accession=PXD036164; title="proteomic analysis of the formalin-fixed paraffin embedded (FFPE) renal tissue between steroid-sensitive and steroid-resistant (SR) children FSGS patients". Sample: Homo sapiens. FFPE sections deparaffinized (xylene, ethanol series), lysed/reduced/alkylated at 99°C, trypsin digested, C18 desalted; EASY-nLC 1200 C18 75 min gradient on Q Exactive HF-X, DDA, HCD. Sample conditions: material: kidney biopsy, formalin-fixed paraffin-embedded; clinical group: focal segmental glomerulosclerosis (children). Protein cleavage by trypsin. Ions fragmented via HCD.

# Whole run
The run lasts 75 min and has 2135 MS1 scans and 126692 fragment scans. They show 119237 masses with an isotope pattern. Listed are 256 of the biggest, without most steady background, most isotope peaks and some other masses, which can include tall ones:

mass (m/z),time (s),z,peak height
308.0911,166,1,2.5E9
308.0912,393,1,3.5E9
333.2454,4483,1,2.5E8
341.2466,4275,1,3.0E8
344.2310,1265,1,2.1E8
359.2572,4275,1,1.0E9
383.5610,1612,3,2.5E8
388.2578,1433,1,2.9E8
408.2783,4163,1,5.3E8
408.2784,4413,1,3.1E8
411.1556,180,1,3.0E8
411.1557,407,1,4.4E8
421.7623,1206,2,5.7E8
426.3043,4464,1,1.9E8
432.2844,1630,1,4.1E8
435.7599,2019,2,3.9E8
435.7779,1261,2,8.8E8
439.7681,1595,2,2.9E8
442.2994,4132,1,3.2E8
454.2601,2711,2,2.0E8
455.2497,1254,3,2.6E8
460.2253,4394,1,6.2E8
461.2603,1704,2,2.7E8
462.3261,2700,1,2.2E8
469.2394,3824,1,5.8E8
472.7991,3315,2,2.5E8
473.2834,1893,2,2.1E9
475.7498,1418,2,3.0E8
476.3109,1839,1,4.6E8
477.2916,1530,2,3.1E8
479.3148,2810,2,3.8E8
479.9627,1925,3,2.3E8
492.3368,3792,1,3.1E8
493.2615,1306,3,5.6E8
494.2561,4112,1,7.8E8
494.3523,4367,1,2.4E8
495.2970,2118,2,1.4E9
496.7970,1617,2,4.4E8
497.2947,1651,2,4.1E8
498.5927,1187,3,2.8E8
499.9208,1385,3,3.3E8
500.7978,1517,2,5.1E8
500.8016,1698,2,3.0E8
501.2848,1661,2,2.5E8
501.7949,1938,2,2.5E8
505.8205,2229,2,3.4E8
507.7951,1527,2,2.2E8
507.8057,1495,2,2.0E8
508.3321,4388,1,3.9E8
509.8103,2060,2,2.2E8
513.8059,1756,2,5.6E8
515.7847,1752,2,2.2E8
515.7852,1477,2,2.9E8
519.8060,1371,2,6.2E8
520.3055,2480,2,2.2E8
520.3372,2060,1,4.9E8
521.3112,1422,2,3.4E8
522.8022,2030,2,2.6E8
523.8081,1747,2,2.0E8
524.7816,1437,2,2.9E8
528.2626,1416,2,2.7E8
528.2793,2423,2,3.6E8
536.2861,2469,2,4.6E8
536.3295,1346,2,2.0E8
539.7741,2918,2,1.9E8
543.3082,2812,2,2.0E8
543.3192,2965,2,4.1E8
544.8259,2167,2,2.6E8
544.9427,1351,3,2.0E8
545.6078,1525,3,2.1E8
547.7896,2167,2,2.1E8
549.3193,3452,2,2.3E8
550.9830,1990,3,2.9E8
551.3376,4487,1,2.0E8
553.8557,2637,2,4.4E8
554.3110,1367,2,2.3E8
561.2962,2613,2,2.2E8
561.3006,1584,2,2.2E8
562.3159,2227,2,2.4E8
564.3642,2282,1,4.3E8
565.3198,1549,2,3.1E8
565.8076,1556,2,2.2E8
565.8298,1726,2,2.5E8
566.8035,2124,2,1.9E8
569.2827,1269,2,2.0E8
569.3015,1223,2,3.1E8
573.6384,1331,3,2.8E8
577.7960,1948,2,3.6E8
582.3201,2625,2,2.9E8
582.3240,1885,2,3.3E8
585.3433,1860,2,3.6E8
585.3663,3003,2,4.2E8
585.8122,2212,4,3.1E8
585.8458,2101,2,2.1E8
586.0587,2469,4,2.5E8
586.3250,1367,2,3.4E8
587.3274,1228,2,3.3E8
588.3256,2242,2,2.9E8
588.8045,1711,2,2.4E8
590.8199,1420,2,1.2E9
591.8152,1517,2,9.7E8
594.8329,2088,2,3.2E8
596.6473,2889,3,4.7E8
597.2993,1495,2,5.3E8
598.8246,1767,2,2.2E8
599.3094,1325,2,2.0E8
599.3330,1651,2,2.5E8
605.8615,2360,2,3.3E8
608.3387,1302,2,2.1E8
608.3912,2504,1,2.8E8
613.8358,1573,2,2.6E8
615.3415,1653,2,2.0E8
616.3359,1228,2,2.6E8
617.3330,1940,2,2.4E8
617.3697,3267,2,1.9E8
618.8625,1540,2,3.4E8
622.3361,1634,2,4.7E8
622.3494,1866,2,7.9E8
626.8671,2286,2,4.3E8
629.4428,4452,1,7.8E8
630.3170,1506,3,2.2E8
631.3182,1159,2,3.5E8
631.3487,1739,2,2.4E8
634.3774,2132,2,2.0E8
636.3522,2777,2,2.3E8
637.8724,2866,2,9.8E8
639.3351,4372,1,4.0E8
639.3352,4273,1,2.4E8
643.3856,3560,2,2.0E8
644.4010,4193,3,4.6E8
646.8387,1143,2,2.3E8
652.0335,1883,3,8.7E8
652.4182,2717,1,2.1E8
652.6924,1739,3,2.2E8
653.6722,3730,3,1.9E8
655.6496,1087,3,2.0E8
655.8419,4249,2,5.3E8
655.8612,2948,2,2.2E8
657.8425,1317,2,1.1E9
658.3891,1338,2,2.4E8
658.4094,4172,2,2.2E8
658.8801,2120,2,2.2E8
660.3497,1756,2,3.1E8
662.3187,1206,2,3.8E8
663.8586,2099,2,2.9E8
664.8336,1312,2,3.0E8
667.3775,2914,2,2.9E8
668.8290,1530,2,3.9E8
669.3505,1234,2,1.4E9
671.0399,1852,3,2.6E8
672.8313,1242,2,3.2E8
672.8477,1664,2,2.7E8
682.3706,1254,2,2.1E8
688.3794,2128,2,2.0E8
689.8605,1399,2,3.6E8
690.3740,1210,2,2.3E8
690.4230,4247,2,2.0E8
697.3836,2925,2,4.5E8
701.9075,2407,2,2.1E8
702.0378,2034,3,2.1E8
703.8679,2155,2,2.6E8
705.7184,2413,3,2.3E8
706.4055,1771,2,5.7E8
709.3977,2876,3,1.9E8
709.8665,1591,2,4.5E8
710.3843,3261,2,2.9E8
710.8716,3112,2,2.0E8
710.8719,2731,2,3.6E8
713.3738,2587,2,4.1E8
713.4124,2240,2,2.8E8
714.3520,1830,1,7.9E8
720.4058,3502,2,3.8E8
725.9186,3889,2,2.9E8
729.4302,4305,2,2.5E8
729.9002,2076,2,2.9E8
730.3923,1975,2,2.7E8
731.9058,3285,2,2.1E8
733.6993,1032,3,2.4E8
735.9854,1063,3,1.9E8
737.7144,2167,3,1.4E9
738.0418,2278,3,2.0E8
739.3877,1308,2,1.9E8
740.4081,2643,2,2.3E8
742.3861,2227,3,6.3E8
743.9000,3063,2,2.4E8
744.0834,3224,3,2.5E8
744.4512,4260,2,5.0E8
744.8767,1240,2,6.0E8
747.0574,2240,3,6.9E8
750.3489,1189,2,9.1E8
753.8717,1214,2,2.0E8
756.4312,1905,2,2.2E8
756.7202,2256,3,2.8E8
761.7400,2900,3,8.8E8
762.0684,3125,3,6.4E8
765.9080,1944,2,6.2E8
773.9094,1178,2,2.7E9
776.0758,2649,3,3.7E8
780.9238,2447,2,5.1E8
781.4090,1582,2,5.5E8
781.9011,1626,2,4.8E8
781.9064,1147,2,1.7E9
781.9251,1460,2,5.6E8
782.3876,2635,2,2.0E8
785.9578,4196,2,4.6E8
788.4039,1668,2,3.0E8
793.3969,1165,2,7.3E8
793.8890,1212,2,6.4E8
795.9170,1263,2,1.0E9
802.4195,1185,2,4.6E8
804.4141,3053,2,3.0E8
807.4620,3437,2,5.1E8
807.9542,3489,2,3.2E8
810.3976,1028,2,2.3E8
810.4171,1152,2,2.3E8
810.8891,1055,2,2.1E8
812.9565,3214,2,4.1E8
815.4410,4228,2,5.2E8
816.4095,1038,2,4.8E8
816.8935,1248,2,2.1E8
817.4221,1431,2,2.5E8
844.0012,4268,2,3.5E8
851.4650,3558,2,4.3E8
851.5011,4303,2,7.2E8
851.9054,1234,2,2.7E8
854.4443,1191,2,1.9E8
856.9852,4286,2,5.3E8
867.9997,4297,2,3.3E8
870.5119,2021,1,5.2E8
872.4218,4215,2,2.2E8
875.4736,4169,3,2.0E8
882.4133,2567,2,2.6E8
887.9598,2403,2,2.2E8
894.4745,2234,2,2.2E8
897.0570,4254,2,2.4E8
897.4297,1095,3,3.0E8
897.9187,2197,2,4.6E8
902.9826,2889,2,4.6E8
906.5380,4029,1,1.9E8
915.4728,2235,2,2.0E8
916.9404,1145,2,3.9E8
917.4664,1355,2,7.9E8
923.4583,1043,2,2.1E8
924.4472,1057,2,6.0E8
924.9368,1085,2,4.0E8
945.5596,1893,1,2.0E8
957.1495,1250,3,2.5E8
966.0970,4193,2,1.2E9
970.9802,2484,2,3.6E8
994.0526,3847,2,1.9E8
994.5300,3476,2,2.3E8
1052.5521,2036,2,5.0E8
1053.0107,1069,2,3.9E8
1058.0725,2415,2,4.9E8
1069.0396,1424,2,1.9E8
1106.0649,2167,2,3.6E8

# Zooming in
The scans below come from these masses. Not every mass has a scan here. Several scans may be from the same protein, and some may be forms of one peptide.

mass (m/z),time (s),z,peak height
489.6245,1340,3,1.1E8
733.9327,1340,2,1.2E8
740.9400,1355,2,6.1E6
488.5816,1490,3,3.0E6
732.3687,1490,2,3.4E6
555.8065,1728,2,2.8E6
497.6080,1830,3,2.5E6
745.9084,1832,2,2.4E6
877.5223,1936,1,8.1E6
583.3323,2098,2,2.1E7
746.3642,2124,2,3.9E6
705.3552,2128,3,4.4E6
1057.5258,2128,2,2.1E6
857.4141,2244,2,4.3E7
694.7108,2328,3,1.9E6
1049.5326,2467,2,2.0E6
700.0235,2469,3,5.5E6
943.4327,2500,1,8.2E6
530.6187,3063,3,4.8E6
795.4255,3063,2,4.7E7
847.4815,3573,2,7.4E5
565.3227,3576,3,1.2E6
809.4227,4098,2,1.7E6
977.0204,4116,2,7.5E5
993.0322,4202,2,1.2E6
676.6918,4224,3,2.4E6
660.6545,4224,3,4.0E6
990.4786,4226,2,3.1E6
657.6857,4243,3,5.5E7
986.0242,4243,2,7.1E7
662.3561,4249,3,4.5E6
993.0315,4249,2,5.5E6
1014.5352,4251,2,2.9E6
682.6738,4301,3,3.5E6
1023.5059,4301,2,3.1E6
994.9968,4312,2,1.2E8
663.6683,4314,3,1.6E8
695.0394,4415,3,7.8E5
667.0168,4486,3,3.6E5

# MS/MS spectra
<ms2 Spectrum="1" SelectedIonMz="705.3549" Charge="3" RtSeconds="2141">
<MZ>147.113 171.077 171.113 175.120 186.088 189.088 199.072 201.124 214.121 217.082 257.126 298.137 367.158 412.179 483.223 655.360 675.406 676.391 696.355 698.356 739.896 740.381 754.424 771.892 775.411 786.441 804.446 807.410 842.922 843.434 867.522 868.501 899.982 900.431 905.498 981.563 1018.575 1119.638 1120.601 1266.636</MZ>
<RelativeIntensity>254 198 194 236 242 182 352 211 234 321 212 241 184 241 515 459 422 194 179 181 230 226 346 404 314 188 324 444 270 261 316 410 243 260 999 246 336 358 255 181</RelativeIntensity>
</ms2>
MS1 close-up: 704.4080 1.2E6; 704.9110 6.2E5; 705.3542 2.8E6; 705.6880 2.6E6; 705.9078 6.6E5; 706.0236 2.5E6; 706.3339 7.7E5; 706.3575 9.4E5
Fragment matches: y1 at 147.113, internal NA at 186.088, a2 at 189.088, b2-H2O at 199.072, internal VN at 214.121, b2 at 217.082, internal NAA at 257.126, b3-H2O at 298.137, b4-H2O at 412.179, b5-H2O at 483.223, y6 at 675.406, y12++ at 698.356, y13-CH4SO++ at 739.896, y13++ at 771.892, y14-CH4SO++ at 775.411, y7-H2O at 786.441, y7 at 804.446, y14++ at 807.410, y15++ at 842.922, y8 at 905.498, y9 at 1018.575, y10 at 1119.638
Match: ESVNAAFEM[+15.9949]TLTEGSK[+14.0157]LEK, probability 60%; else ESVNAAFEM[+15.9949]TLTEGSKLE[+14.0157]K, probability 25%
Source protein: Enoyl-CoA hydratase, mitochondrial (ECHS1, P30084)

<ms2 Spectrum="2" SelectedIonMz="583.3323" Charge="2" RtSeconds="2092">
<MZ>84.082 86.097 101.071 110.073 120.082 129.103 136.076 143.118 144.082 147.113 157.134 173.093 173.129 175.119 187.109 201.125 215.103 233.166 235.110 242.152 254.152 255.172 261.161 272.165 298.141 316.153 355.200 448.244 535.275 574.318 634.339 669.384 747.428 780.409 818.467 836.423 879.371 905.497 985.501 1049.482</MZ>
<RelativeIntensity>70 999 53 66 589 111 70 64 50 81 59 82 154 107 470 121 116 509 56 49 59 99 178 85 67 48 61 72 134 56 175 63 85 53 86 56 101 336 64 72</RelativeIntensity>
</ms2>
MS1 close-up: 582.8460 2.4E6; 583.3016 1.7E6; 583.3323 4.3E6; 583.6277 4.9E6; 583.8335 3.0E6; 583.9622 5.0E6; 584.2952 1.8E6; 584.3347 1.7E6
Fragment matches: imm K-NH3 at 84.082, imm L/I at 86.097, imm F at 120.082, y1-H2O at 129.103, y1 at 147.113, internal LS-CO at 173.129, internal VS at 187.109, internal LS at 201.125, internal VD at 215.103, a2 at 233.166, b2 at 261.161, y4 at 448.244, y5 at 535.275, precursor-H2O++ at 574.318, y6 at 634.339, y7 at 747.428, y8 at 818.467, y9 at 905.497
Match: FLSAIVSSVDK, probability 99%
Source protein: Ras GTPase-activating-like protein IQGAP1 (IQGAP1, P46940)

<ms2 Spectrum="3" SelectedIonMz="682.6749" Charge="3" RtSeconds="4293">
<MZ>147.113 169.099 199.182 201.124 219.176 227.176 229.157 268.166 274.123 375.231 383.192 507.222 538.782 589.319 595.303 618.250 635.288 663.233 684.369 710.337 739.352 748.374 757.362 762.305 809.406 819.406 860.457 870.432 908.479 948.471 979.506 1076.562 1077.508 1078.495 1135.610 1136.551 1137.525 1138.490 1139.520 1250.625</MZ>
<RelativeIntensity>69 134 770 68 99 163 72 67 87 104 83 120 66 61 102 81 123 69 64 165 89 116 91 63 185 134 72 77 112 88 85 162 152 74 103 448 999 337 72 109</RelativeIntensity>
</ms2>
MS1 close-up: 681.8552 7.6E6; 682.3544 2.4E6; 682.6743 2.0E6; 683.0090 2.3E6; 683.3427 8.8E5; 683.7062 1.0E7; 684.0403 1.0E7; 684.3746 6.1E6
Fragment matches: y1 at 147.113, b2 at 274.123, y4 at 507.222, y5-NH3 at 618.250, y5 at 635.288, b6-H2O at 739.352, y6 at 748.374, b6 at 757.362, y7 at 819.406, b7 at 870.432, y9 at 1077.508
Match: IC[+57.0215]PVE[+57.0215]TLVEEAIQC[+57.0215]AEK, probability 50%; else [+57.0215]-IC[+57.0215]PVETLVEEAIQC[+57.0215]AEK, probability 20%
Source protein: Enoyl-CoA hydratase, mitochondrial (ECHS1, P30084), if the peptide is right

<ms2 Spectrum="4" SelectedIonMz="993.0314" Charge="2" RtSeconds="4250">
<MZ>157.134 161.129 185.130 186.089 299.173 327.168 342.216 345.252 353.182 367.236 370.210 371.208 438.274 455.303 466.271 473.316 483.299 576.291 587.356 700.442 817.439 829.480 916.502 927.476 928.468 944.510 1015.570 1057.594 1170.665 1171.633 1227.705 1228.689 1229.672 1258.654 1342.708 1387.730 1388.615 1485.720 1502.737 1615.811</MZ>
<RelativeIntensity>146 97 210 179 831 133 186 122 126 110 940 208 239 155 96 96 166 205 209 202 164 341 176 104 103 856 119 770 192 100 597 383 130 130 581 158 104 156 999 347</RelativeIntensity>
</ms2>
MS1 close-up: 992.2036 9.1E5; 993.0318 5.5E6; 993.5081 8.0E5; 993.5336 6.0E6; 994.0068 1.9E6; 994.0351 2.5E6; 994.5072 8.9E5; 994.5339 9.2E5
Fragment matches: no assignments
Match: unidentified

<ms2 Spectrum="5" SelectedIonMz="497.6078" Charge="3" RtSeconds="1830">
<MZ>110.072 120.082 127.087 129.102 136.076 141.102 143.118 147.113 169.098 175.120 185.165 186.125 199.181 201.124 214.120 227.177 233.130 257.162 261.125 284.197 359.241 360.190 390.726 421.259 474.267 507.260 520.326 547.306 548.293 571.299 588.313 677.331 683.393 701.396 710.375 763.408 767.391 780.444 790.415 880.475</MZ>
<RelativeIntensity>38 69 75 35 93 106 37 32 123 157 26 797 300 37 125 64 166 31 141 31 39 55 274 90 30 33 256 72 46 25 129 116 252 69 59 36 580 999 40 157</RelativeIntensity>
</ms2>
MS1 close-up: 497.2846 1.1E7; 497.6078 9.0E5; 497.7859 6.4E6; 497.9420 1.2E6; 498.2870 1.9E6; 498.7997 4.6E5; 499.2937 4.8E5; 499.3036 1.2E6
Fragment matches: imm Y at 136.076, y1 at 175.120, b2 at 257.162, y3 at 359.241, y4 at 474.267, y5 at 588.313, b5 at 677.331, y6-H2O at 683.393, y6 at 701.396, b6 at 790.415
Match: NK[+14.0157]YQELINDIAR, probability 85%
Source protein: Ras GTPase-activating-like protein IQGAP1 (IQGAP1, P46940)

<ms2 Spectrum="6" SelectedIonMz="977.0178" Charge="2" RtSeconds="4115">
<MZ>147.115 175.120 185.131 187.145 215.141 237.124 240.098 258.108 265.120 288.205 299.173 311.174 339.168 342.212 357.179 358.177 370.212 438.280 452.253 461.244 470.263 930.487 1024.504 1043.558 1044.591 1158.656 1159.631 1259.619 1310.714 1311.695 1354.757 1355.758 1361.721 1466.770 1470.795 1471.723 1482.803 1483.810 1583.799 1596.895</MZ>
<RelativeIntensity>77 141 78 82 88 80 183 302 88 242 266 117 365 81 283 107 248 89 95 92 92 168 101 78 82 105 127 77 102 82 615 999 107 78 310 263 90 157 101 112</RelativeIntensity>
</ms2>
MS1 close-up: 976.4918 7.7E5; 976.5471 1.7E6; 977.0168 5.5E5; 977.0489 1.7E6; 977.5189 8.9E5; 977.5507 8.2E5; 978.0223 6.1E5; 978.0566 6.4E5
Fragment matches: y1 at 147.115, b2 at 185.131, b3 at 299.173, b4 at 370.212, y8 at 930.487, y9 at 1043.558, y12 at 1310.714, y14 at 1583.799
Match: ALNALC[+57.0215]D[-18.0106]GLIDELNQALK, probability 35%
Source protein: Enoyl-CoA hydratase, mitochondrial (ECHS1, P30084), if the peptide is right

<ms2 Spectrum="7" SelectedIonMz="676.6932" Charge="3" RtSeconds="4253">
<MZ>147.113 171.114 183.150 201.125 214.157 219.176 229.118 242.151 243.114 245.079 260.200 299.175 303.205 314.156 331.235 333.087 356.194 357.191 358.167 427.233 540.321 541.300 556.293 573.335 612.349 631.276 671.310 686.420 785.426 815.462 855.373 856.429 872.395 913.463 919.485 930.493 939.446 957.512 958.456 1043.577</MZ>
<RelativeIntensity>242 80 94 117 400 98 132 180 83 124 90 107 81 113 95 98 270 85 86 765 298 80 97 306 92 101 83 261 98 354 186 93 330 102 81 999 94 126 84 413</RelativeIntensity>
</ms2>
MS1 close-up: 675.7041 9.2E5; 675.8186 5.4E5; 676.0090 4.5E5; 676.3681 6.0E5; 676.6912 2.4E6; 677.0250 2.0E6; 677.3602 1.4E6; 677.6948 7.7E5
Fragment matches: y1 at 147.113, internal GL at 171.114, internal ID-CO at 201.125, a2 at 214.157, internal ID at 229.118, b2 at 242.151, internal DE at 245.079, y2 at 260.200, internal LNA at 299.175, y3 at 331.235, internal C[+57.0215]DG at 333.087, b3 at 356.194, b4 at 427.233, b5 at 540.321, y5 at 573.335, y6 at 686.420, y7 at 815.462, b8-NH3 at 855.373, b8 at 872.395, y8-NH3 at 913.463, y8 at 930.493, y9 at 1043.577
Match: [+57.0215]-ALNALC[+57.0215]DGLIDELNQALK, probability 75%
Source protein: Enoyl-CoA hydratase, mitochondrial (ECHS1, P30084), if the peptide is right

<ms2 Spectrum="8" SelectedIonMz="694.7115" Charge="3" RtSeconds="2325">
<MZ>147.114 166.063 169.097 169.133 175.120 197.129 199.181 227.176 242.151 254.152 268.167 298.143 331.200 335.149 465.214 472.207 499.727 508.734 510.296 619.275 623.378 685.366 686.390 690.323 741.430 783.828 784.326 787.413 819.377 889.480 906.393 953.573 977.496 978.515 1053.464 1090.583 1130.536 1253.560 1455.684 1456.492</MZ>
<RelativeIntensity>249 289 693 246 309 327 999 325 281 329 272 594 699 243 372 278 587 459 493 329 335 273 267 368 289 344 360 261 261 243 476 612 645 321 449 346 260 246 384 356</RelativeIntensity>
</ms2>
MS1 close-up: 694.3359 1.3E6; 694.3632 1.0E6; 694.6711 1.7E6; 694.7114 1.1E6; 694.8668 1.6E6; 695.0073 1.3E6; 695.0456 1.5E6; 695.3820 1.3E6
Fragment matches: y1 at 147.114, b1 at 166.063, internal PAV at 268.167, y3 at 331.200, b4 at 465.214, b9-H2O++ at 499.727, b9++ at 508.734, internal PAVLE at 510.296, internal PAVLEI at 623.378, y9 at 953.573
Match: [+27.9949]-HALDAHQQSIPAVLEIPSK, probability 40%
Source protein: V-type proton ATPase subunit F (ATP6V1F, Q16864), if the peptide is right

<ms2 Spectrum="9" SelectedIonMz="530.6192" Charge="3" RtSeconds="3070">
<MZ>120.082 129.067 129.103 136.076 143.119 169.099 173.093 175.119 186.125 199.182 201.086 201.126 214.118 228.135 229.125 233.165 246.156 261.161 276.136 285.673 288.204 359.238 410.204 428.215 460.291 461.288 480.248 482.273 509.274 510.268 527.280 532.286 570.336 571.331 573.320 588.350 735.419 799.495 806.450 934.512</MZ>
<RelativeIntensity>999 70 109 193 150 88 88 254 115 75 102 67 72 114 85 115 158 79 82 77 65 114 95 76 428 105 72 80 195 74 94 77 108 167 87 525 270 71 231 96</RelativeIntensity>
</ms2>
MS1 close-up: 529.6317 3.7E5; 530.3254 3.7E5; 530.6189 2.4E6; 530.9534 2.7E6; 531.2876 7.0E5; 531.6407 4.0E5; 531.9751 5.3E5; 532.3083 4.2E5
Fragment matches: imm F at 120.082, a2 at 173.093, y1 at 175.119, internal NV-CO at 186.125, b2 at 201.086, internal NV at 214.118, internal IN at 228.135, y2 at 246.156, internal FQ at 276.136, y5-H2O++ at 285.673, y3 at 359.238, b4-H2O at 410.204, b4 at 428.215, y4 at 460.291, b5-H2O at 509.274, b5 at 527.280, y9++ at 532.286, y5-H2O at 570.336, y5-NH3 at 571.331, y5 at 588.350, y6 at 735.419, y7 at 806.450, y8 at 934.512
Match: EAINVEQAFQTIAR, probability 99%
Source protein: Ras-related protein Rab-7a (RAB7A, P51149)

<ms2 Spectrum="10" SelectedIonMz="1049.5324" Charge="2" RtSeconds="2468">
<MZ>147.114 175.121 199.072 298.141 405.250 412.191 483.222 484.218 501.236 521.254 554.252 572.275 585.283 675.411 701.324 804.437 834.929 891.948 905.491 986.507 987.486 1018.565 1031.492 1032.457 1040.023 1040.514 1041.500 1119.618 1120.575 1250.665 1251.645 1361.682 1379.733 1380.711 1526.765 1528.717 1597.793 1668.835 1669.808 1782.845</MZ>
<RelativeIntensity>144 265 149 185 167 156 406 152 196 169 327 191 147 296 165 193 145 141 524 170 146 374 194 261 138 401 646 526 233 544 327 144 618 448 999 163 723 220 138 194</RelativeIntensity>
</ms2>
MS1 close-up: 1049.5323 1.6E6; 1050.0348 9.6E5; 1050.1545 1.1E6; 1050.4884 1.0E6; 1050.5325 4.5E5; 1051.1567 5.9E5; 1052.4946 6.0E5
Fragment matches: y1 at 147.114, b2-H2O at 199.072, b3-H2O at 298.141, b5-H2O at 483.222, b5 at 501.236, b6-H2O at 554.252, b6 at 572.275, y6 at 675.411, b7-H2O at 701.324, y7 at 804.437, y15++ at 834.929, y16++ at 891.948, y8 at 905.491, y9 at 1018.565, precursor-H2O++ at 1040.514, y10 at 1119.618, y11 at 1250.665, y12-H2O at 1361.682, y12 at 1379.733, y13 at 1526.765, y14 at 1597.793, y15 at 1668.835
Match: ESVNAAFEMTLTEGSK[+14.0157]LEK, probability 60%; else ESVNAAFEMTLTEGSKLE[+14.0157]K, probability 25%
Source protein: Enoyl-CoA hydratase, mitochondrial (ECHS1, P30084)

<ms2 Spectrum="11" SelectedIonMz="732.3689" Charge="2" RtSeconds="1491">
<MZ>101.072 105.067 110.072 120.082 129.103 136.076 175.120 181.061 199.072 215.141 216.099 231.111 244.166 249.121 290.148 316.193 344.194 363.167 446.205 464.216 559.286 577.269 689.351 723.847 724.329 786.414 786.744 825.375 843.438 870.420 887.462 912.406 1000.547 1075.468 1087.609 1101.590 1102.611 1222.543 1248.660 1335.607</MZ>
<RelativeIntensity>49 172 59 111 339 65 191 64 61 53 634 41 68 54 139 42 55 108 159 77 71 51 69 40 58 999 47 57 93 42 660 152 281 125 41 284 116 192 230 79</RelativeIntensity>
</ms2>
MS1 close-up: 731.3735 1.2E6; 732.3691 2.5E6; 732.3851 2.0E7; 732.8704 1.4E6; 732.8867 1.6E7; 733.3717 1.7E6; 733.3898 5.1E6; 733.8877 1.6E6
Fragment matches: imm F at 120.082, imm Y at 136.076, y1 at 175.120, y2 at 290.148, precursor-NH3++ at 723.847, y6 at 724.329, y7 at 825.375, b7 at 887.462, y8 at 912.406, y9 at 1075.468, y10 at 1222.543, y11 at 1335.607
Match: KLFYSTFATDDR, probability 99%
Source protein: Enoyl-CoA hydratase, mitochondrial (ECHS1, P30084)
Likely co-fragmented peptide: SQFTITPGSEQIR [z=2] - b2 at 216.099, b3 at 363.167, b4 at 464.216, y7 at 786.414, y9 at 1000.547, y10 at 1101.590, y11 at 1248.660

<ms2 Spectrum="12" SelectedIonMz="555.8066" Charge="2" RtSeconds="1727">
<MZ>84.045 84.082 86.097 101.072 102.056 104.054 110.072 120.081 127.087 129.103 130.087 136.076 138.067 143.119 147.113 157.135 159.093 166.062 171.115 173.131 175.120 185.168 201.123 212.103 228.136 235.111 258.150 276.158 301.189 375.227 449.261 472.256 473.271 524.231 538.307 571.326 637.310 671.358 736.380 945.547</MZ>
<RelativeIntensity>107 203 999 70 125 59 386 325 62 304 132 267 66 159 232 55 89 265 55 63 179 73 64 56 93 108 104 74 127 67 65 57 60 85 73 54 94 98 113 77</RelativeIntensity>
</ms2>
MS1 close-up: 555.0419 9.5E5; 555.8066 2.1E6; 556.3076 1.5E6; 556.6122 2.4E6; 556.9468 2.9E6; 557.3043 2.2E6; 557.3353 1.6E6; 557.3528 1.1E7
Fragment matches: imm E-H2O at 84.045, imm K-NH3 at 84.082, imm L/I at 86.097, imm E at 102.056, imm H at 110.072, imm F at 120.081, y1-H2O at 129.103, y1-NH3 at 130.087, a1 at 138.067, y1 at 147.113, b1 at 166.062, internal PN at 212.103, y2-H2O at 258.150, y2 at 276.158, y3 at 375.227, internal PNFL at 472.256, y8++ at 473.271, b4 at 524.231, internal PNFLV at 571.326, b5 at 637.310, b6 at 736.380, y8 at 945.547
Match: [+27.9949]-HPNFLVVEK, probability 90%
Source protein: V-type proton ATPase subunit F (ATP6V1F, Q16864)

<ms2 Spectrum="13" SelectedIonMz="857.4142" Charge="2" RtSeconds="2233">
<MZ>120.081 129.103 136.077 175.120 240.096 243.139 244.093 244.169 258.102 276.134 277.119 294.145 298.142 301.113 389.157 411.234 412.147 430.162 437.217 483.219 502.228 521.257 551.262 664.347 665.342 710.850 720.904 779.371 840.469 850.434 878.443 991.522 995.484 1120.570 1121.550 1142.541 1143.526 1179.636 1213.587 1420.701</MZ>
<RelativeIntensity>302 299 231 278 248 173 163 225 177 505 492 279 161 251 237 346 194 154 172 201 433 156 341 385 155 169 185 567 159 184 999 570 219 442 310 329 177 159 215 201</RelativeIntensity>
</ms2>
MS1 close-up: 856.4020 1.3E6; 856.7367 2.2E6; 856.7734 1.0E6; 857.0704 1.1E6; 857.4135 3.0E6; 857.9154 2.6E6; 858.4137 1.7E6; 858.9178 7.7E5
Fragment matches: imm F at 120.081, y1-H2O at 129.103, b3-H2O at 298.142, b5-H2O at 483.219, y5 at 521.257, y9 at 995.484, y10 at 1142.541, y11 at 1213.587
Match: ESVNAAFEMTLTEGSK, probability 90%
Source protein: Enoyl-CoA hydratase, mitochondrial (ECHS1, P30084)

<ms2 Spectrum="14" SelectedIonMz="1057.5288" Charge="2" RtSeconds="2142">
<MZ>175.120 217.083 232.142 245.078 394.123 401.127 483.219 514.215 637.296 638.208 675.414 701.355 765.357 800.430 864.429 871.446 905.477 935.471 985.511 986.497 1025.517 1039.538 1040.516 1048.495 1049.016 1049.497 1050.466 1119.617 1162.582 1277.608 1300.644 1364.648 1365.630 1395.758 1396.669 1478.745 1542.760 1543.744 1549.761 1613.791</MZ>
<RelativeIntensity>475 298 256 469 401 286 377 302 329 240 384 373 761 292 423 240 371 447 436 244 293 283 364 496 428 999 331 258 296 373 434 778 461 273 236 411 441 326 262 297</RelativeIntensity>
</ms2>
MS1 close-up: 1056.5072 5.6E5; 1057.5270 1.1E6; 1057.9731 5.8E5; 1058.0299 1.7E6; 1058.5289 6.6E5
Fragment matches: b2 at 217.083, b5-H2O at 483.219, y6 at 675.414, y8 at 905.477, precursor-CH4SO++ at 1025.517, precursor-H2O++ at 1048.495, precursor-NH3++ at 1049.016, y10 at 1119.617, y13 at 1542.760, y14 at 1613.791
Match: ESVNAAFEM[+15.9949]TLTEGSK[+14.0157]LEK, probability 20%; else ESVNAAFEM[+15.9949]TLTEGSKLE[+14.0157]K, probability 5%; else ESVNAAFEM[+15.9949]TLTE[+14.0157]GSKLEK, probability 5%
Source protein: Enoyl-CoA hydratase, mitochondrial (ECHS1, P30084), if the peptide is right

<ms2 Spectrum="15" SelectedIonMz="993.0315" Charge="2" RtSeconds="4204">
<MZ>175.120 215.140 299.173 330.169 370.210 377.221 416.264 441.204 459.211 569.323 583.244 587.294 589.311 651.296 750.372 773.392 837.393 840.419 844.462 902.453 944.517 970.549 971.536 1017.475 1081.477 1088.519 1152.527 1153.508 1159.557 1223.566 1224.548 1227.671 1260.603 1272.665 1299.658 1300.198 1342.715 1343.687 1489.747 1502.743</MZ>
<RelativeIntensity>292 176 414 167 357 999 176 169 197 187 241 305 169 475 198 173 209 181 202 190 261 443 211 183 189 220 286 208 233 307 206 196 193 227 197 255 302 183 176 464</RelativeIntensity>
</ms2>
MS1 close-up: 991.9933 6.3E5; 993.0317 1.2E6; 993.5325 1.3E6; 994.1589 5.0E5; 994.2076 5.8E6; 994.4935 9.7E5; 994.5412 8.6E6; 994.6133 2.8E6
Fragment matches: no assignments
Match: unknown

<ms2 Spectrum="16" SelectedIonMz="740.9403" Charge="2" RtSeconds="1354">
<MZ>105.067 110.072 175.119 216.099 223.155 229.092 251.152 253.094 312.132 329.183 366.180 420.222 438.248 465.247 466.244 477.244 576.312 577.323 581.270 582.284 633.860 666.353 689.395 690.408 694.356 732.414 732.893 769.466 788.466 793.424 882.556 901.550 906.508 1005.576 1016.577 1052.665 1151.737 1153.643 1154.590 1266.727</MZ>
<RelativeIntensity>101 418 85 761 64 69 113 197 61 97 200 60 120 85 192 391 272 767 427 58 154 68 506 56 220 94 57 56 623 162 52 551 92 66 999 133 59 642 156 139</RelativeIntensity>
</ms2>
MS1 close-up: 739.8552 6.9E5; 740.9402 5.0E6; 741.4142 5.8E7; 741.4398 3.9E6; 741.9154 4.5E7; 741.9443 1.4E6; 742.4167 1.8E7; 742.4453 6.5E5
Fragment matches: b2 at 229.092, b3-H2O at 312.132, b6-NH3 at 582.284, precursor-NH3++ at 732.414, y6 at 769.466, y7 at 882.556, y9 at 1052.665, y10 at 1151.737
Match: NNTVGLIQLNR[+14.0157]PK, probability 20%; else NNTVGLIQLNRPK[+14.0157], probability 20%
Source protein: Enoyl-CoA hydratase, mitochondrial (ECHS1, P30084), if the peptide is right

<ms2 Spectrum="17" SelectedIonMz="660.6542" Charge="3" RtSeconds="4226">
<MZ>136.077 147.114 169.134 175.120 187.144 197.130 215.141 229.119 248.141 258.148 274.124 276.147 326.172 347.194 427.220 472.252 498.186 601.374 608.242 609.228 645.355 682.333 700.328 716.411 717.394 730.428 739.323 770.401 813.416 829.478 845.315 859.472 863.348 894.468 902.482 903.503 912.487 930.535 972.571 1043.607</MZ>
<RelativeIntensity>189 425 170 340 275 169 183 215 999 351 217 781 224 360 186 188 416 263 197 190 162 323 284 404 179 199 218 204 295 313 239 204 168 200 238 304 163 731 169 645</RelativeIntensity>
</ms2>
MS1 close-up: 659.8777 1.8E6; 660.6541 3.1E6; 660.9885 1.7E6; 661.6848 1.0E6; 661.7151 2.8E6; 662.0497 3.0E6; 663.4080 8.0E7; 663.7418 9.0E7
Fragment matches: y1 at 147.114, y2-H2O at 258.148, b2 at 274.124, internal PVE at 326.172, y3 at 347.194, internal PVET at 427.220, y4 at 498.186, y5-H2O at 608.242, y5-NH3 at 609.228, b6-H2O at 682.333, b6 at 700.328, y6 at 739.323, b7 at 813.416, b8-H2O at 894.468, b8 at 912.487
Match: IC[+57.0215]PVETLVEEAIQC[+47.9847]AEK, probability 85%
Source protein: Enoyl-CoA hydratase, mitochondrial (ECHS1, P30084)

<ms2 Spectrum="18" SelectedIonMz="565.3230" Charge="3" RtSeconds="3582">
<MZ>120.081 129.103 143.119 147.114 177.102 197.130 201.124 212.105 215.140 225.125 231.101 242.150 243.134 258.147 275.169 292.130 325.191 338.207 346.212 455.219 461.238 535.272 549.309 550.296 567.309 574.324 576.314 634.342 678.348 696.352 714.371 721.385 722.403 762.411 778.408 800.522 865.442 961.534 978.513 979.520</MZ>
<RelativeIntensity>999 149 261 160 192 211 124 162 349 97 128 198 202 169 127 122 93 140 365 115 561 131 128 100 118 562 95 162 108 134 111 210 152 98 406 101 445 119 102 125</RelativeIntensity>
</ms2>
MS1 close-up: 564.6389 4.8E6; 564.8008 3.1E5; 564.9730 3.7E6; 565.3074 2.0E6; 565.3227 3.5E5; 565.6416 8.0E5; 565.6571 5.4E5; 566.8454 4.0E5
Fragment matches: no assignments
Match: none found

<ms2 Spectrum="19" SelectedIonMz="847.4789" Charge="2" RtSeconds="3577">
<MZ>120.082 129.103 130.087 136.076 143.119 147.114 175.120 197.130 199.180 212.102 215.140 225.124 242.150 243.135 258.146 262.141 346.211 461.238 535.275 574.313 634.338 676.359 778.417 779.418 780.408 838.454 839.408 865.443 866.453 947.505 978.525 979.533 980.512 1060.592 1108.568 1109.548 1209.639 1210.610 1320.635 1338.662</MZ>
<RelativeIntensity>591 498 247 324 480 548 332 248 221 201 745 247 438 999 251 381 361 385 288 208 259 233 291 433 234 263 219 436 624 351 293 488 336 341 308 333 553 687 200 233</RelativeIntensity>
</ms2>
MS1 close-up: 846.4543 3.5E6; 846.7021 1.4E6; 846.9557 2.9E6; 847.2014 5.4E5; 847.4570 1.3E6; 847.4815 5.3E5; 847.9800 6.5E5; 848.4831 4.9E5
Fragment matches: no assignments
Match: no peptide assigned

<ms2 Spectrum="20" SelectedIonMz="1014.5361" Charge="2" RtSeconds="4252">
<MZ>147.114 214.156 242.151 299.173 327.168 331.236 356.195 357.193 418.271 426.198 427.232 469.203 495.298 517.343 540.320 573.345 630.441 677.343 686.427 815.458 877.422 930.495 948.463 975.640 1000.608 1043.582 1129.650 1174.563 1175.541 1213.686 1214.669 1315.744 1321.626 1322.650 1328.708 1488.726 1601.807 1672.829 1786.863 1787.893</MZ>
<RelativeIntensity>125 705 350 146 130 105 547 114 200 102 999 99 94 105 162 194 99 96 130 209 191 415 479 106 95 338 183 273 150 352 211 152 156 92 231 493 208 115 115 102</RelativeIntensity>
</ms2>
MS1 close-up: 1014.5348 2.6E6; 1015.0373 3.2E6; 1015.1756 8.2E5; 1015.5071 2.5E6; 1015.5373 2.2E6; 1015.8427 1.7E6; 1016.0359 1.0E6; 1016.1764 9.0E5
Fragment matches: y1 at 147.114, a2 at 214.156, b2 at 242.151, internal LNA at 299.173, y3 at 331.236, b3 at 356.195, b4 at 427.232, b5 at 540.320, y5 at 573.345, y6 at 686.427, y7 at 815.458, y8 at 930.495, y9 at 1043.582, y11 at 1213.686, y12 at 1328.708, y13 at 1488.726, y14 at 1601.807
Match: [+57.0215]-ALNALC[+57.0215]DGLIDELNQALK, probability 70%
Source protein: Enoyl-CoA hydratase, mitochondrial (ECHS1, P30084), if the peptide is right

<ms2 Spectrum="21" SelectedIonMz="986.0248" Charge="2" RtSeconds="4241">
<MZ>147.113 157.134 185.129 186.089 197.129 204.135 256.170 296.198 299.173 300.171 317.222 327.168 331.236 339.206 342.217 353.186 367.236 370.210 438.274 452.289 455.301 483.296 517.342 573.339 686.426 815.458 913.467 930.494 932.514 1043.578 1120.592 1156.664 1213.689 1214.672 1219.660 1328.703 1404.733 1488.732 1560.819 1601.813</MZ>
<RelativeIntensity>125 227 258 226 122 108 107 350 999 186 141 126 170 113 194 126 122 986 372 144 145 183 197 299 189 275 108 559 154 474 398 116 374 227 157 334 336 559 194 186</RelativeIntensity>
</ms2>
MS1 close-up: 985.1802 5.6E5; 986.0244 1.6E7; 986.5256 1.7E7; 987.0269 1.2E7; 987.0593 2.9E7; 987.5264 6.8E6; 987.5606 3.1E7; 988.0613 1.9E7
Fragment matches: y1 at 147.113, a2 at 157.134, b2 at 185.129, internal NA at 186.089, b3 at 299.173, y3 at 331.236, a4 at 342.217, b4-NH3 at 353.186, b4 at 370.210, a5 at 455.301, b5 at 483.296, y5 at 573.339, y6 at 686.426, y7 at 815.458, y8-NH3 at 913.467, y8 at 930.494, y9 at 1043.578, y10 at 1156.664, y11 at 1213.689, y12 at 1328.703, y13 at 1488.732, y14 at 1601.813
Match: ALNALC[+57.0215]DGLIDELNQALK, probability 99%
Source protein: Enoyl-CoA hydratase, mitochondrial (ECHS1, P30084)

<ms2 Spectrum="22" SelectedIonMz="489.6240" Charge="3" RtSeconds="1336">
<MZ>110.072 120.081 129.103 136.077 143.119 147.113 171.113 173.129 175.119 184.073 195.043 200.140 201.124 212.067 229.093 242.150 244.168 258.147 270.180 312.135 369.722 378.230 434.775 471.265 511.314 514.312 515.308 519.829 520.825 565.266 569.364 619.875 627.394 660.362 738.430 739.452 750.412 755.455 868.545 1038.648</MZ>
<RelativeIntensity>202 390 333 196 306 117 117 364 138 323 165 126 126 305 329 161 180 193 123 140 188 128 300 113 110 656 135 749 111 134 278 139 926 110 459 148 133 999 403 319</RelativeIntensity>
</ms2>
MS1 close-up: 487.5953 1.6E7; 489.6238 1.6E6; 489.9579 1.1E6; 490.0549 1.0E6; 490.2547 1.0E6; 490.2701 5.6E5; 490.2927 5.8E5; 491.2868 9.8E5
Fragment matches: y1-H2O at 129.103, internal GL-CO at 143.119, y1 at 147.113, internal GL at 171.113, internal TV-CO at 173.129, internal TV at 201.124, b2-NH3 at 212.067, b2 at 229.093, internal IQ at 242.150, y2 at 244.168, internal TVG at 258.147, b3-H2O at 312.135, y6-NH3++ at 369.722, y6++ at 378.230, y7++ at 434.775, y9-NH3++ at 511.314, y4 at 514.312, y9++ at 519.829, y10++ at 569.364, y11++ at 619.875, y5 at 627.394, y6-NH3 at 738.430, y6 at 755.455, y7 at 868.545, y9 at 1038.648
Match: NNTVGLIQLNRPK, probability 99%
Source protein: Enoyl-CoA hydratase, mitochondrial (ECHS1, P30084)

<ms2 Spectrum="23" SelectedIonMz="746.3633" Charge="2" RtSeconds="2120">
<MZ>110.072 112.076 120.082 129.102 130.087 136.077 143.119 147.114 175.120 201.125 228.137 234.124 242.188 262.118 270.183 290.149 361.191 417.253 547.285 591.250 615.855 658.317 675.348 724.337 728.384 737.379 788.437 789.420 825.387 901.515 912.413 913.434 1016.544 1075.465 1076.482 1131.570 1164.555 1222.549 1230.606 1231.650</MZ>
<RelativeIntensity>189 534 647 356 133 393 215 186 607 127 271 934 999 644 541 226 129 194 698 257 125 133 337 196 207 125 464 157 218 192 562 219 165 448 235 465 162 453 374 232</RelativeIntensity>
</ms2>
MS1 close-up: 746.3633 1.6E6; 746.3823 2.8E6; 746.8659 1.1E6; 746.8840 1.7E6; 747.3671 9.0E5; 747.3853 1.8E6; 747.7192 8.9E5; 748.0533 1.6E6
Compared with scan 11, the neutral mass is about 27.99 Da heavier. The peaks in common include scan 11's y1, y2, y6, y7, y8, y9 and y10.
Fragment matches: imm F at 120.082, a1 at 129.102, imm Y at 136.077, y1 at 175.120, a2 at 242.188, b2 at 270.183, y2 at 290.149, b3 at 417.253, y6 at 724.337, y7 at 825.387, y8 at 912.413, y9 at 1075.465, y10 at 1222.549
Match: K[+27.9949]LFYSTFATDDR, probability 55%
Source protein: Enoyl-CoA hydratase, mitochondrial (ECHS1, P30084), if the peptide is right

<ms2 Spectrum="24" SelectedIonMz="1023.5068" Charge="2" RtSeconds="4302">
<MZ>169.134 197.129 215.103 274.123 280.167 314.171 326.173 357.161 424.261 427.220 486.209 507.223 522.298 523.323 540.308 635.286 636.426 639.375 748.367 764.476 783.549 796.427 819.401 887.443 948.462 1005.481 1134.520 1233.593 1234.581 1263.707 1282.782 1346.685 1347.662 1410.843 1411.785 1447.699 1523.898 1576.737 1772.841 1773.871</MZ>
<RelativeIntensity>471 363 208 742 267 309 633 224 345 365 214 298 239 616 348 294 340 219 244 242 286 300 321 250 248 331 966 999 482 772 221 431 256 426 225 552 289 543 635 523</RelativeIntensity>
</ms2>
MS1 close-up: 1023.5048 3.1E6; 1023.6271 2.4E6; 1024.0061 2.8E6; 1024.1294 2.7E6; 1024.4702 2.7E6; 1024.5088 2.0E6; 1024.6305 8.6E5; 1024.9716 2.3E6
Fragment matches: b2 at 274.123, internal PVE at 326.173, internal C[+57.0215]PV at 357.161, internal PVET at 427.220, y4 at 507.223, internal PVETL at 540.308, y5 at 635.286, internal PVETLV at 639.375, y6 at 748.367, y7 at 819.401, y8 at 1005.481, y9 at 1134.520, y10 at 1233.593, y11 at 1346.685, y12 at 1447.699, y13 at 1576.737, y15 at 1772.841
Match: IC[+57.0215]PVETLVEE[+57.0215]AIQC[+57.0215]AEK, probability 40%; else IC[+57.0215]PVETLVE[+57.0215]EAIQC[+57.0215]AEK, probability 35%
Source protein: Enoyl-CoA hydratase, mitochondrial (ECHS1, P30084), if the peptide is right

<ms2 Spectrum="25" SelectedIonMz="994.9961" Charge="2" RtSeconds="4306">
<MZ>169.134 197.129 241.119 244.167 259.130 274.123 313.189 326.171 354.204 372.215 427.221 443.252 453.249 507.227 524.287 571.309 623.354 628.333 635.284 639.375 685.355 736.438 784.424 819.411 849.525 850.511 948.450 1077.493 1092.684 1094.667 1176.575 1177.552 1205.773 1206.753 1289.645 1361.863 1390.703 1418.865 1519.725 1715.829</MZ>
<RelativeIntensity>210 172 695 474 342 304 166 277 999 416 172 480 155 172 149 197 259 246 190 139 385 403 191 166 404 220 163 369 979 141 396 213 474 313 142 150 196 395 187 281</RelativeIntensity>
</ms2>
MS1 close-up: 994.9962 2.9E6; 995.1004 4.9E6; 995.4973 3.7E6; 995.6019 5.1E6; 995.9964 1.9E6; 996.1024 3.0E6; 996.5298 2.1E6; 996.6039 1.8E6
Fragment matches: y2-NH3 at 259.130, b2 at 274.123, internal AIQ at 313.189, internal PVE at 326.171, internal PVET at 427.221, internal VETL at 443.252, y4 at 507.227, y5 at 635.284, internal PVETLV at 639.375, y7 at 819.411, y8 at 948.450, y9 at 1077.493, y10 at 1176.575, y11 at 1289.645, y12 at 1390.703, y13 at 1519.725, y15 at 1715.829
Match: IC[+57.0215]PVETLVEEAIQC[+57.0215]AEK, probability 99%
Source protein: Enoyl-CoA hydratase, mitochondrial (ECHS1, P30084)

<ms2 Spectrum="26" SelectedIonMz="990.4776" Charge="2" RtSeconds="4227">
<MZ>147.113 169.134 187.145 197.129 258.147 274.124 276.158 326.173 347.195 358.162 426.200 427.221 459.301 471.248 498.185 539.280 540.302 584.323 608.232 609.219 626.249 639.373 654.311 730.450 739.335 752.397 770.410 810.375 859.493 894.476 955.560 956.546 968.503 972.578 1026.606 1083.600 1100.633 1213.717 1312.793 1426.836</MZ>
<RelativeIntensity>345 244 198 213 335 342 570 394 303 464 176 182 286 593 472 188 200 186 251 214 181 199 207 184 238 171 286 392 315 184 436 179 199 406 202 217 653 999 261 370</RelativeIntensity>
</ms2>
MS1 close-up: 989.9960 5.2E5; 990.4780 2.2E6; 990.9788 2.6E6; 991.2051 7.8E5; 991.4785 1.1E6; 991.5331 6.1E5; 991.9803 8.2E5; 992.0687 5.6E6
The same neutral mass as scan 17, at another charge and at about the same time. Recurring here: that scan's b2, y1, y3, y4 and y6.
Fragment matches: y1 at 147.113, y2-H2O at 258.147, b2 at 274.124, y2 at 276.158, internal PVE at 326.173, y3 at 347.195, internal VEE at 358.162, internal PVET at 427.221, internal LVEE at 471.248, y4 at 498.185, y5-NH3 at 609.219, y5 at 626.249, internal PVETLV at 639.373, y6 at 739.335, y7 at 810.375, b8-H2O at 894.476
Match: IC[+57.0215]PVETLVEEAIQC[+47.9847]AEK, probability 90%
Source protein: Enoyl-CoA hydratase, mitochondrial (ECHS1, P30084)

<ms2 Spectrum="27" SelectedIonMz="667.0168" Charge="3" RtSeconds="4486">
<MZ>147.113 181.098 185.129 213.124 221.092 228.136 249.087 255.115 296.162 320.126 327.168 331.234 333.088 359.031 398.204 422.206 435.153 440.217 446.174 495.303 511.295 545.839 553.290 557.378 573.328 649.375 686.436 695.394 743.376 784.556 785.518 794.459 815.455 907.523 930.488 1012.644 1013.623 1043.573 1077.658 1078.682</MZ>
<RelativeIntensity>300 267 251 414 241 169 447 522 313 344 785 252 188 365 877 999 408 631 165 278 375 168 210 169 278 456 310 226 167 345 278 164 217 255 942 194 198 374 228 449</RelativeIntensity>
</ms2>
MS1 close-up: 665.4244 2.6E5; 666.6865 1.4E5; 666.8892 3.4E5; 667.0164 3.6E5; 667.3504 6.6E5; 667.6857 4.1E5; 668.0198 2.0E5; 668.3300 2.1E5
Relative to scan 21, the neutral mass is about 27.99 Da heavier. The peaks in common include that scan's y1, y3, y5, y7, y8 and y9. Moved by the same mass: that scan's b2 to 213.124, b3 to 327.168, b4 to 398.204, b5 to 511.295.
Fragment matches: y1 at 147.113, a2 at 185.129, b2 at 213.124, b3 at 327.168, y3 at 331.234, internal C[+57.0215]DG at 333.088, b4 at 398.204, b5 at 511.295, y5 at 573.328, y7 at 815.455, y8 at 930.488, y9 at 1043.573
Match: [+27.9949]-ALNALC[+57.0215]DGLIDELNQALK, probability 90%
Source protein: Enoyl-CoA hydratase, mitochondrial (ECHS1, P30084)

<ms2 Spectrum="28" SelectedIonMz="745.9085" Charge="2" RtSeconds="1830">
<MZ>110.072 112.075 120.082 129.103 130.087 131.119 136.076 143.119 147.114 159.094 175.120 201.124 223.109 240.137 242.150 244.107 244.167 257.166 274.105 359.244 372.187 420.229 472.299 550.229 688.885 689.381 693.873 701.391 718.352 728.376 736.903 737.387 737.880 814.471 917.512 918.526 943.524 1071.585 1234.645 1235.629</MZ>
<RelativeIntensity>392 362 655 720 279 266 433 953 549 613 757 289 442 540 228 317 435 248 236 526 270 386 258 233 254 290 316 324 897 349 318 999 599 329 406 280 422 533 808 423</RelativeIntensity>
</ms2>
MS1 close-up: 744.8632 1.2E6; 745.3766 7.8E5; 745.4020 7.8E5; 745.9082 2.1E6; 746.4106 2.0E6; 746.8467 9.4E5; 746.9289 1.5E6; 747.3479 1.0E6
Same neutral mass as scan 5, at another charge and at about the same time. The peaks in common include scan 5's b2, y1, y3 and y6.
Fragment matches: imm Y at 136.076, y1 at 175.120, b2-NH3 at 240.137, b2 at 257.166, y3 at 359.244, b3 at 420.229, y11++ at 688.885, y11++ isotope at 689.381, y6 at 701.391, precursor-H2O++ at 736.903, precursor-NH3++ at 737.387, y7 at 814.471, y8 at 943.524, y9 at 1071.585, y10 at 1234.645
Match: NK[+14.0157]YQELINDIAR, probability 90%
Source protein: Ras GTPase-activating-like protein IQGAP1 (IQGAP1, P46940)

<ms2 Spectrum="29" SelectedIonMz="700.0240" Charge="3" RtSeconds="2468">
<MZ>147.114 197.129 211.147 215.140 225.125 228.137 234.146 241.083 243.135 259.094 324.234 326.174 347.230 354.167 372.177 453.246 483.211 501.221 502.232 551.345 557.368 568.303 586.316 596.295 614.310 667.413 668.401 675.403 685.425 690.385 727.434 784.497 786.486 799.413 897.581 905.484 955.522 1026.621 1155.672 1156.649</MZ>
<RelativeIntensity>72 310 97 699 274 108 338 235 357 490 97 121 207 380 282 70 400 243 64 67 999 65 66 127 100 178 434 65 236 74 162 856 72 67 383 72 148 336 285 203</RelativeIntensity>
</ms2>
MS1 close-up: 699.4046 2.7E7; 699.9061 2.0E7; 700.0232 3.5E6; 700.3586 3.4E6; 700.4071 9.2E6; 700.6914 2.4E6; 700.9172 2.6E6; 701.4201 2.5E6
Fragment matches: y1 at 147.114, y8++ at 453.246, b5-H2O at 483.211, b5 at 501.221, y6 at 675.403, y14++ at 799.413, y8 at 905.484
Match: ESVNAAFEMTLTEGSK[+14.0157]LEK, probability 20%; else ESVNAAFEMTLTEGSKLE[+14.0157]K, probability 10%
Source protein: Enoyl-CoA hydratase, mitochondrial (ECHS1, P30084), if the peptide is right

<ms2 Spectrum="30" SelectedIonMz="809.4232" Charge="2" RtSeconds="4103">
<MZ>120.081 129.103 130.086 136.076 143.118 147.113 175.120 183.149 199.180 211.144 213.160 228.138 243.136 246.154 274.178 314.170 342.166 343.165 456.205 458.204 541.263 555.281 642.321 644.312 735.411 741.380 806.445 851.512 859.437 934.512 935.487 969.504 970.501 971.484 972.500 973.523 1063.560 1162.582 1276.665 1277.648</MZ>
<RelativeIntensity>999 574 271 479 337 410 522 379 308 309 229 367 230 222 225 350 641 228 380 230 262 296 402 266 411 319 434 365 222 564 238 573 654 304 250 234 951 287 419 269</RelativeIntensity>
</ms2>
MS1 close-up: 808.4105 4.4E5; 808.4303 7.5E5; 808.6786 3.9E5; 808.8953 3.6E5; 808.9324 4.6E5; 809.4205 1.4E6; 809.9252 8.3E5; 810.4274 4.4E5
Compared with scan 9, the neutral mass is about 28.00 Da heavier. Recurring here: scan 9's y1, y2, y6, y7 and y8. Shifted by that mass: scan 9's b4 to 456.205, b5 to 555.281.
Fragment matches: imm F at 120.081, y1 at 175.120, y2 at 246.154, a3 at 314.170, b3 at 342.166, b4 at 456.205, b5 at 555.281, y6 at 735.411, y7 at 806.445, y8 at 934.512, y9 at 1063.560, y11 at 1276.665
Match: [+27.9949]-EAINVEQAFQTIAR, probability 90%
Source protein: Ras-related protein Rab-7a (RAB7A, P51149)

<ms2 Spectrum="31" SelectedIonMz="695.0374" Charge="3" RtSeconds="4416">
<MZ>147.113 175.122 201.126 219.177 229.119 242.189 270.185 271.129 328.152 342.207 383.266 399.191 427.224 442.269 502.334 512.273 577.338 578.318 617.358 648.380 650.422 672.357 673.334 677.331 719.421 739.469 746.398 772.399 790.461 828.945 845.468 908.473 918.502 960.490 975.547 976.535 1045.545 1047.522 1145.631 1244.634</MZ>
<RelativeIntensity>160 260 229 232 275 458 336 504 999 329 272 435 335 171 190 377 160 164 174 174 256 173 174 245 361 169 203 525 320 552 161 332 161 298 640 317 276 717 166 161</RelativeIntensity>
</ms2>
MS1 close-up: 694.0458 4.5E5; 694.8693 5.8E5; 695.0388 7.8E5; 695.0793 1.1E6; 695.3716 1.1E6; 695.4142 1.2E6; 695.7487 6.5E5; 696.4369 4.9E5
Fragment matches: y1 at 175.122, b2 at 271.129, b3 at 328.152, b4 at 427.224, y4 at 502.334, y5 at 617.358, y11++ at 672.357, y13++ at 772.399, y14++ at 828.945, y7 at 908.473, y8 at 1045.545, y10 at 1244.634
Match: [+27.9949]-LEGVLAEVAQHYQDTLIR, probability 85%
Source protein: Ras GTPase-activating-like protein IQGAP1 (IQGAP1, P46940)

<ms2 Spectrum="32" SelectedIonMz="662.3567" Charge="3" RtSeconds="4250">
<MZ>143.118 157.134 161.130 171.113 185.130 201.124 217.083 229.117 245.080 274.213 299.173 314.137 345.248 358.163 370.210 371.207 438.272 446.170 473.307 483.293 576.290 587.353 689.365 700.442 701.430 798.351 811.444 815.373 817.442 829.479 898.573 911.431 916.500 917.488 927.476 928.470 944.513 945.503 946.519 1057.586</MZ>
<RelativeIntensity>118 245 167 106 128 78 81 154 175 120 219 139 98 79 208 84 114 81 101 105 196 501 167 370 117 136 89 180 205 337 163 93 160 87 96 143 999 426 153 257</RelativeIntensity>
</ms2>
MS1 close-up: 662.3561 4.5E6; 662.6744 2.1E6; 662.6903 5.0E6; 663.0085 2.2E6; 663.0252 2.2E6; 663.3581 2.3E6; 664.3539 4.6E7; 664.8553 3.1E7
Fragment matches: no assignments
Match: no reliable match

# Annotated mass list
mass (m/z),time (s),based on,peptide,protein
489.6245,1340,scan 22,NNTVGLIQLNRPK,ECHS1
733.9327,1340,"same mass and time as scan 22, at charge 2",NNTVGLIQLNRPK,ECHS1
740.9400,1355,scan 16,NNTVGLIQLNR[+14.0157]PK (only a guess),"ECHS1, if the peptide is right"
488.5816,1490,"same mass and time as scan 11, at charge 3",KLFYSTFATDDR,ECHS1
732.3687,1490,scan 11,KLFYSTFATDDR,ECHS1
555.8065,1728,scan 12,[+27.9949]-HPNFLVVEK,ATP6V1F
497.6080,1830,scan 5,NK[+14.0157]YQELINDIAR,IQGAP1
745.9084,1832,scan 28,NK[+14.0157]YQELINDIAR,IQGAP1
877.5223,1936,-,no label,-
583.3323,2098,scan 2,FLSAIVSSVDK,IQGAP1
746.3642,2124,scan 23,K[+27.9949]LFYSTFATDDR (uncertain),"ECHS1, if the peptide is right"
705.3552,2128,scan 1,ESVNAAFEM[+15.9949]TLTEGSK[+14.0157]LEK (site uncertain),ECHS1
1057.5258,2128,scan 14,ESVNAAFEM[+15.9949]TLTEGSK[+14.0157]LEK (only a guess),"ECHS1, if the peptide is right"
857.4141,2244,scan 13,ESVNAAFEMTLTEGSK,ECHS1
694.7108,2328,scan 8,[+27.9949]-HALDAHQQSIPAVLEIPSK (only a guess),"ATP6V1F, if the peptide is right"
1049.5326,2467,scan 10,ESVNAAFEMTLTEGSK[+14.0157]LEK (site uncertain),ECHS1
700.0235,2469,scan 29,ESVNAAFEMTLTEGSK[+14.0157]LEK (only a guess),"ECHS1, if the peptide is right"
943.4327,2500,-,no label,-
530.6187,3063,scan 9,EAINVEQAFQTIAR,RAB7A
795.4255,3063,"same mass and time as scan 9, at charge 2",EAINVEQAFQTIAR,RAB7A
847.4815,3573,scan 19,no label,-
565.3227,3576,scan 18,no label,-
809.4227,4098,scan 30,[+27.9949]-EAINVEQAFQTIAR,RAB7A
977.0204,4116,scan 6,ALNALC[+57.0215]D[-18.0106]GLIDELNQALK (only a guess),"ECHS1, if the peptide is right"
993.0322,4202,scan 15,no label,-
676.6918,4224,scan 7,[+57.0215]-ALNALC[+57.0215]DGLIDELNQALK (uncertain),"ECHS1, if the peptide is right"
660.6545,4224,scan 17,IC[+57.0215]PVETLVEEAIQC[+47.9847]AEK,ECHS1
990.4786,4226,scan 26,IC[+57.0215]PVETLVEEAIQC[+47.9847]AEK,ECHS1
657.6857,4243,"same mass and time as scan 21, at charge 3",ALNALC[+57.0215]DGLIDELNQALK,ECHS1
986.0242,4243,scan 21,ALNALC[+57.0215]DGLIDELNQALK,ECHS1
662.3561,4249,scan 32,no label,-
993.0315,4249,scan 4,no label,-
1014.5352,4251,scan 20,[+57.0215]-ALNALC[+57.0215]DGLIDELNQALK (uncertain),"ECHS1, if the peptide is right"
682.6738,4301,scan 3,IC[+57.0215]PVE[+57.0215]TLVEEAIQC[+57.0215]AEK (only a guess),"ECHS1, if the peptide is right"
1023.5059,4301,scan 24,IC[+57.0215]PVETLVEE[+57.0215]AIQC[+57.0215]AEK (only a guess),"ECHS1, if the peptide is right"
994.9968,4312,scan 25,IC[+57.0215]PVETLVEEAIQC[+57.0215]AEK,ECHS1
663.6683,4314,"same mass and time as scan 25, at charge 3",IC[+57.0215]PVETLVEEAIQC[+57.0215]AEK,ECHS1
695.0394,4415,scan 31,[+27.9949]-LEGVLAEVAQHYQDTLIR,IQGAP1
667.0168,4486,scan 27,[+27.9949]-ALNALC[+57.0215]DGLIDELNQALK,ECHS1

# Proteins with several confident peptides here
- Scans 1, 10, 11, 13, 17, 21, 22, 25, 26 and 27: 6 peptides of Enoyl-CoA hydratase, mitochondrial (ECHS1, P30084). These scans cover residues 44-74, 212-228 and 242-272 of its 290 residues. Scans 3, 6, 7, 14, 16, 20, 23, 24 and 29 may belong here too.
- Scans 2, 5, 28 and 31: 3 peptides of Ras GTPase-activating-like protein IQGAP1 (IQGAP1, P46940). These scans cover residues 568-585, 1145-1155 and 1476-1487 of its 1657 residues.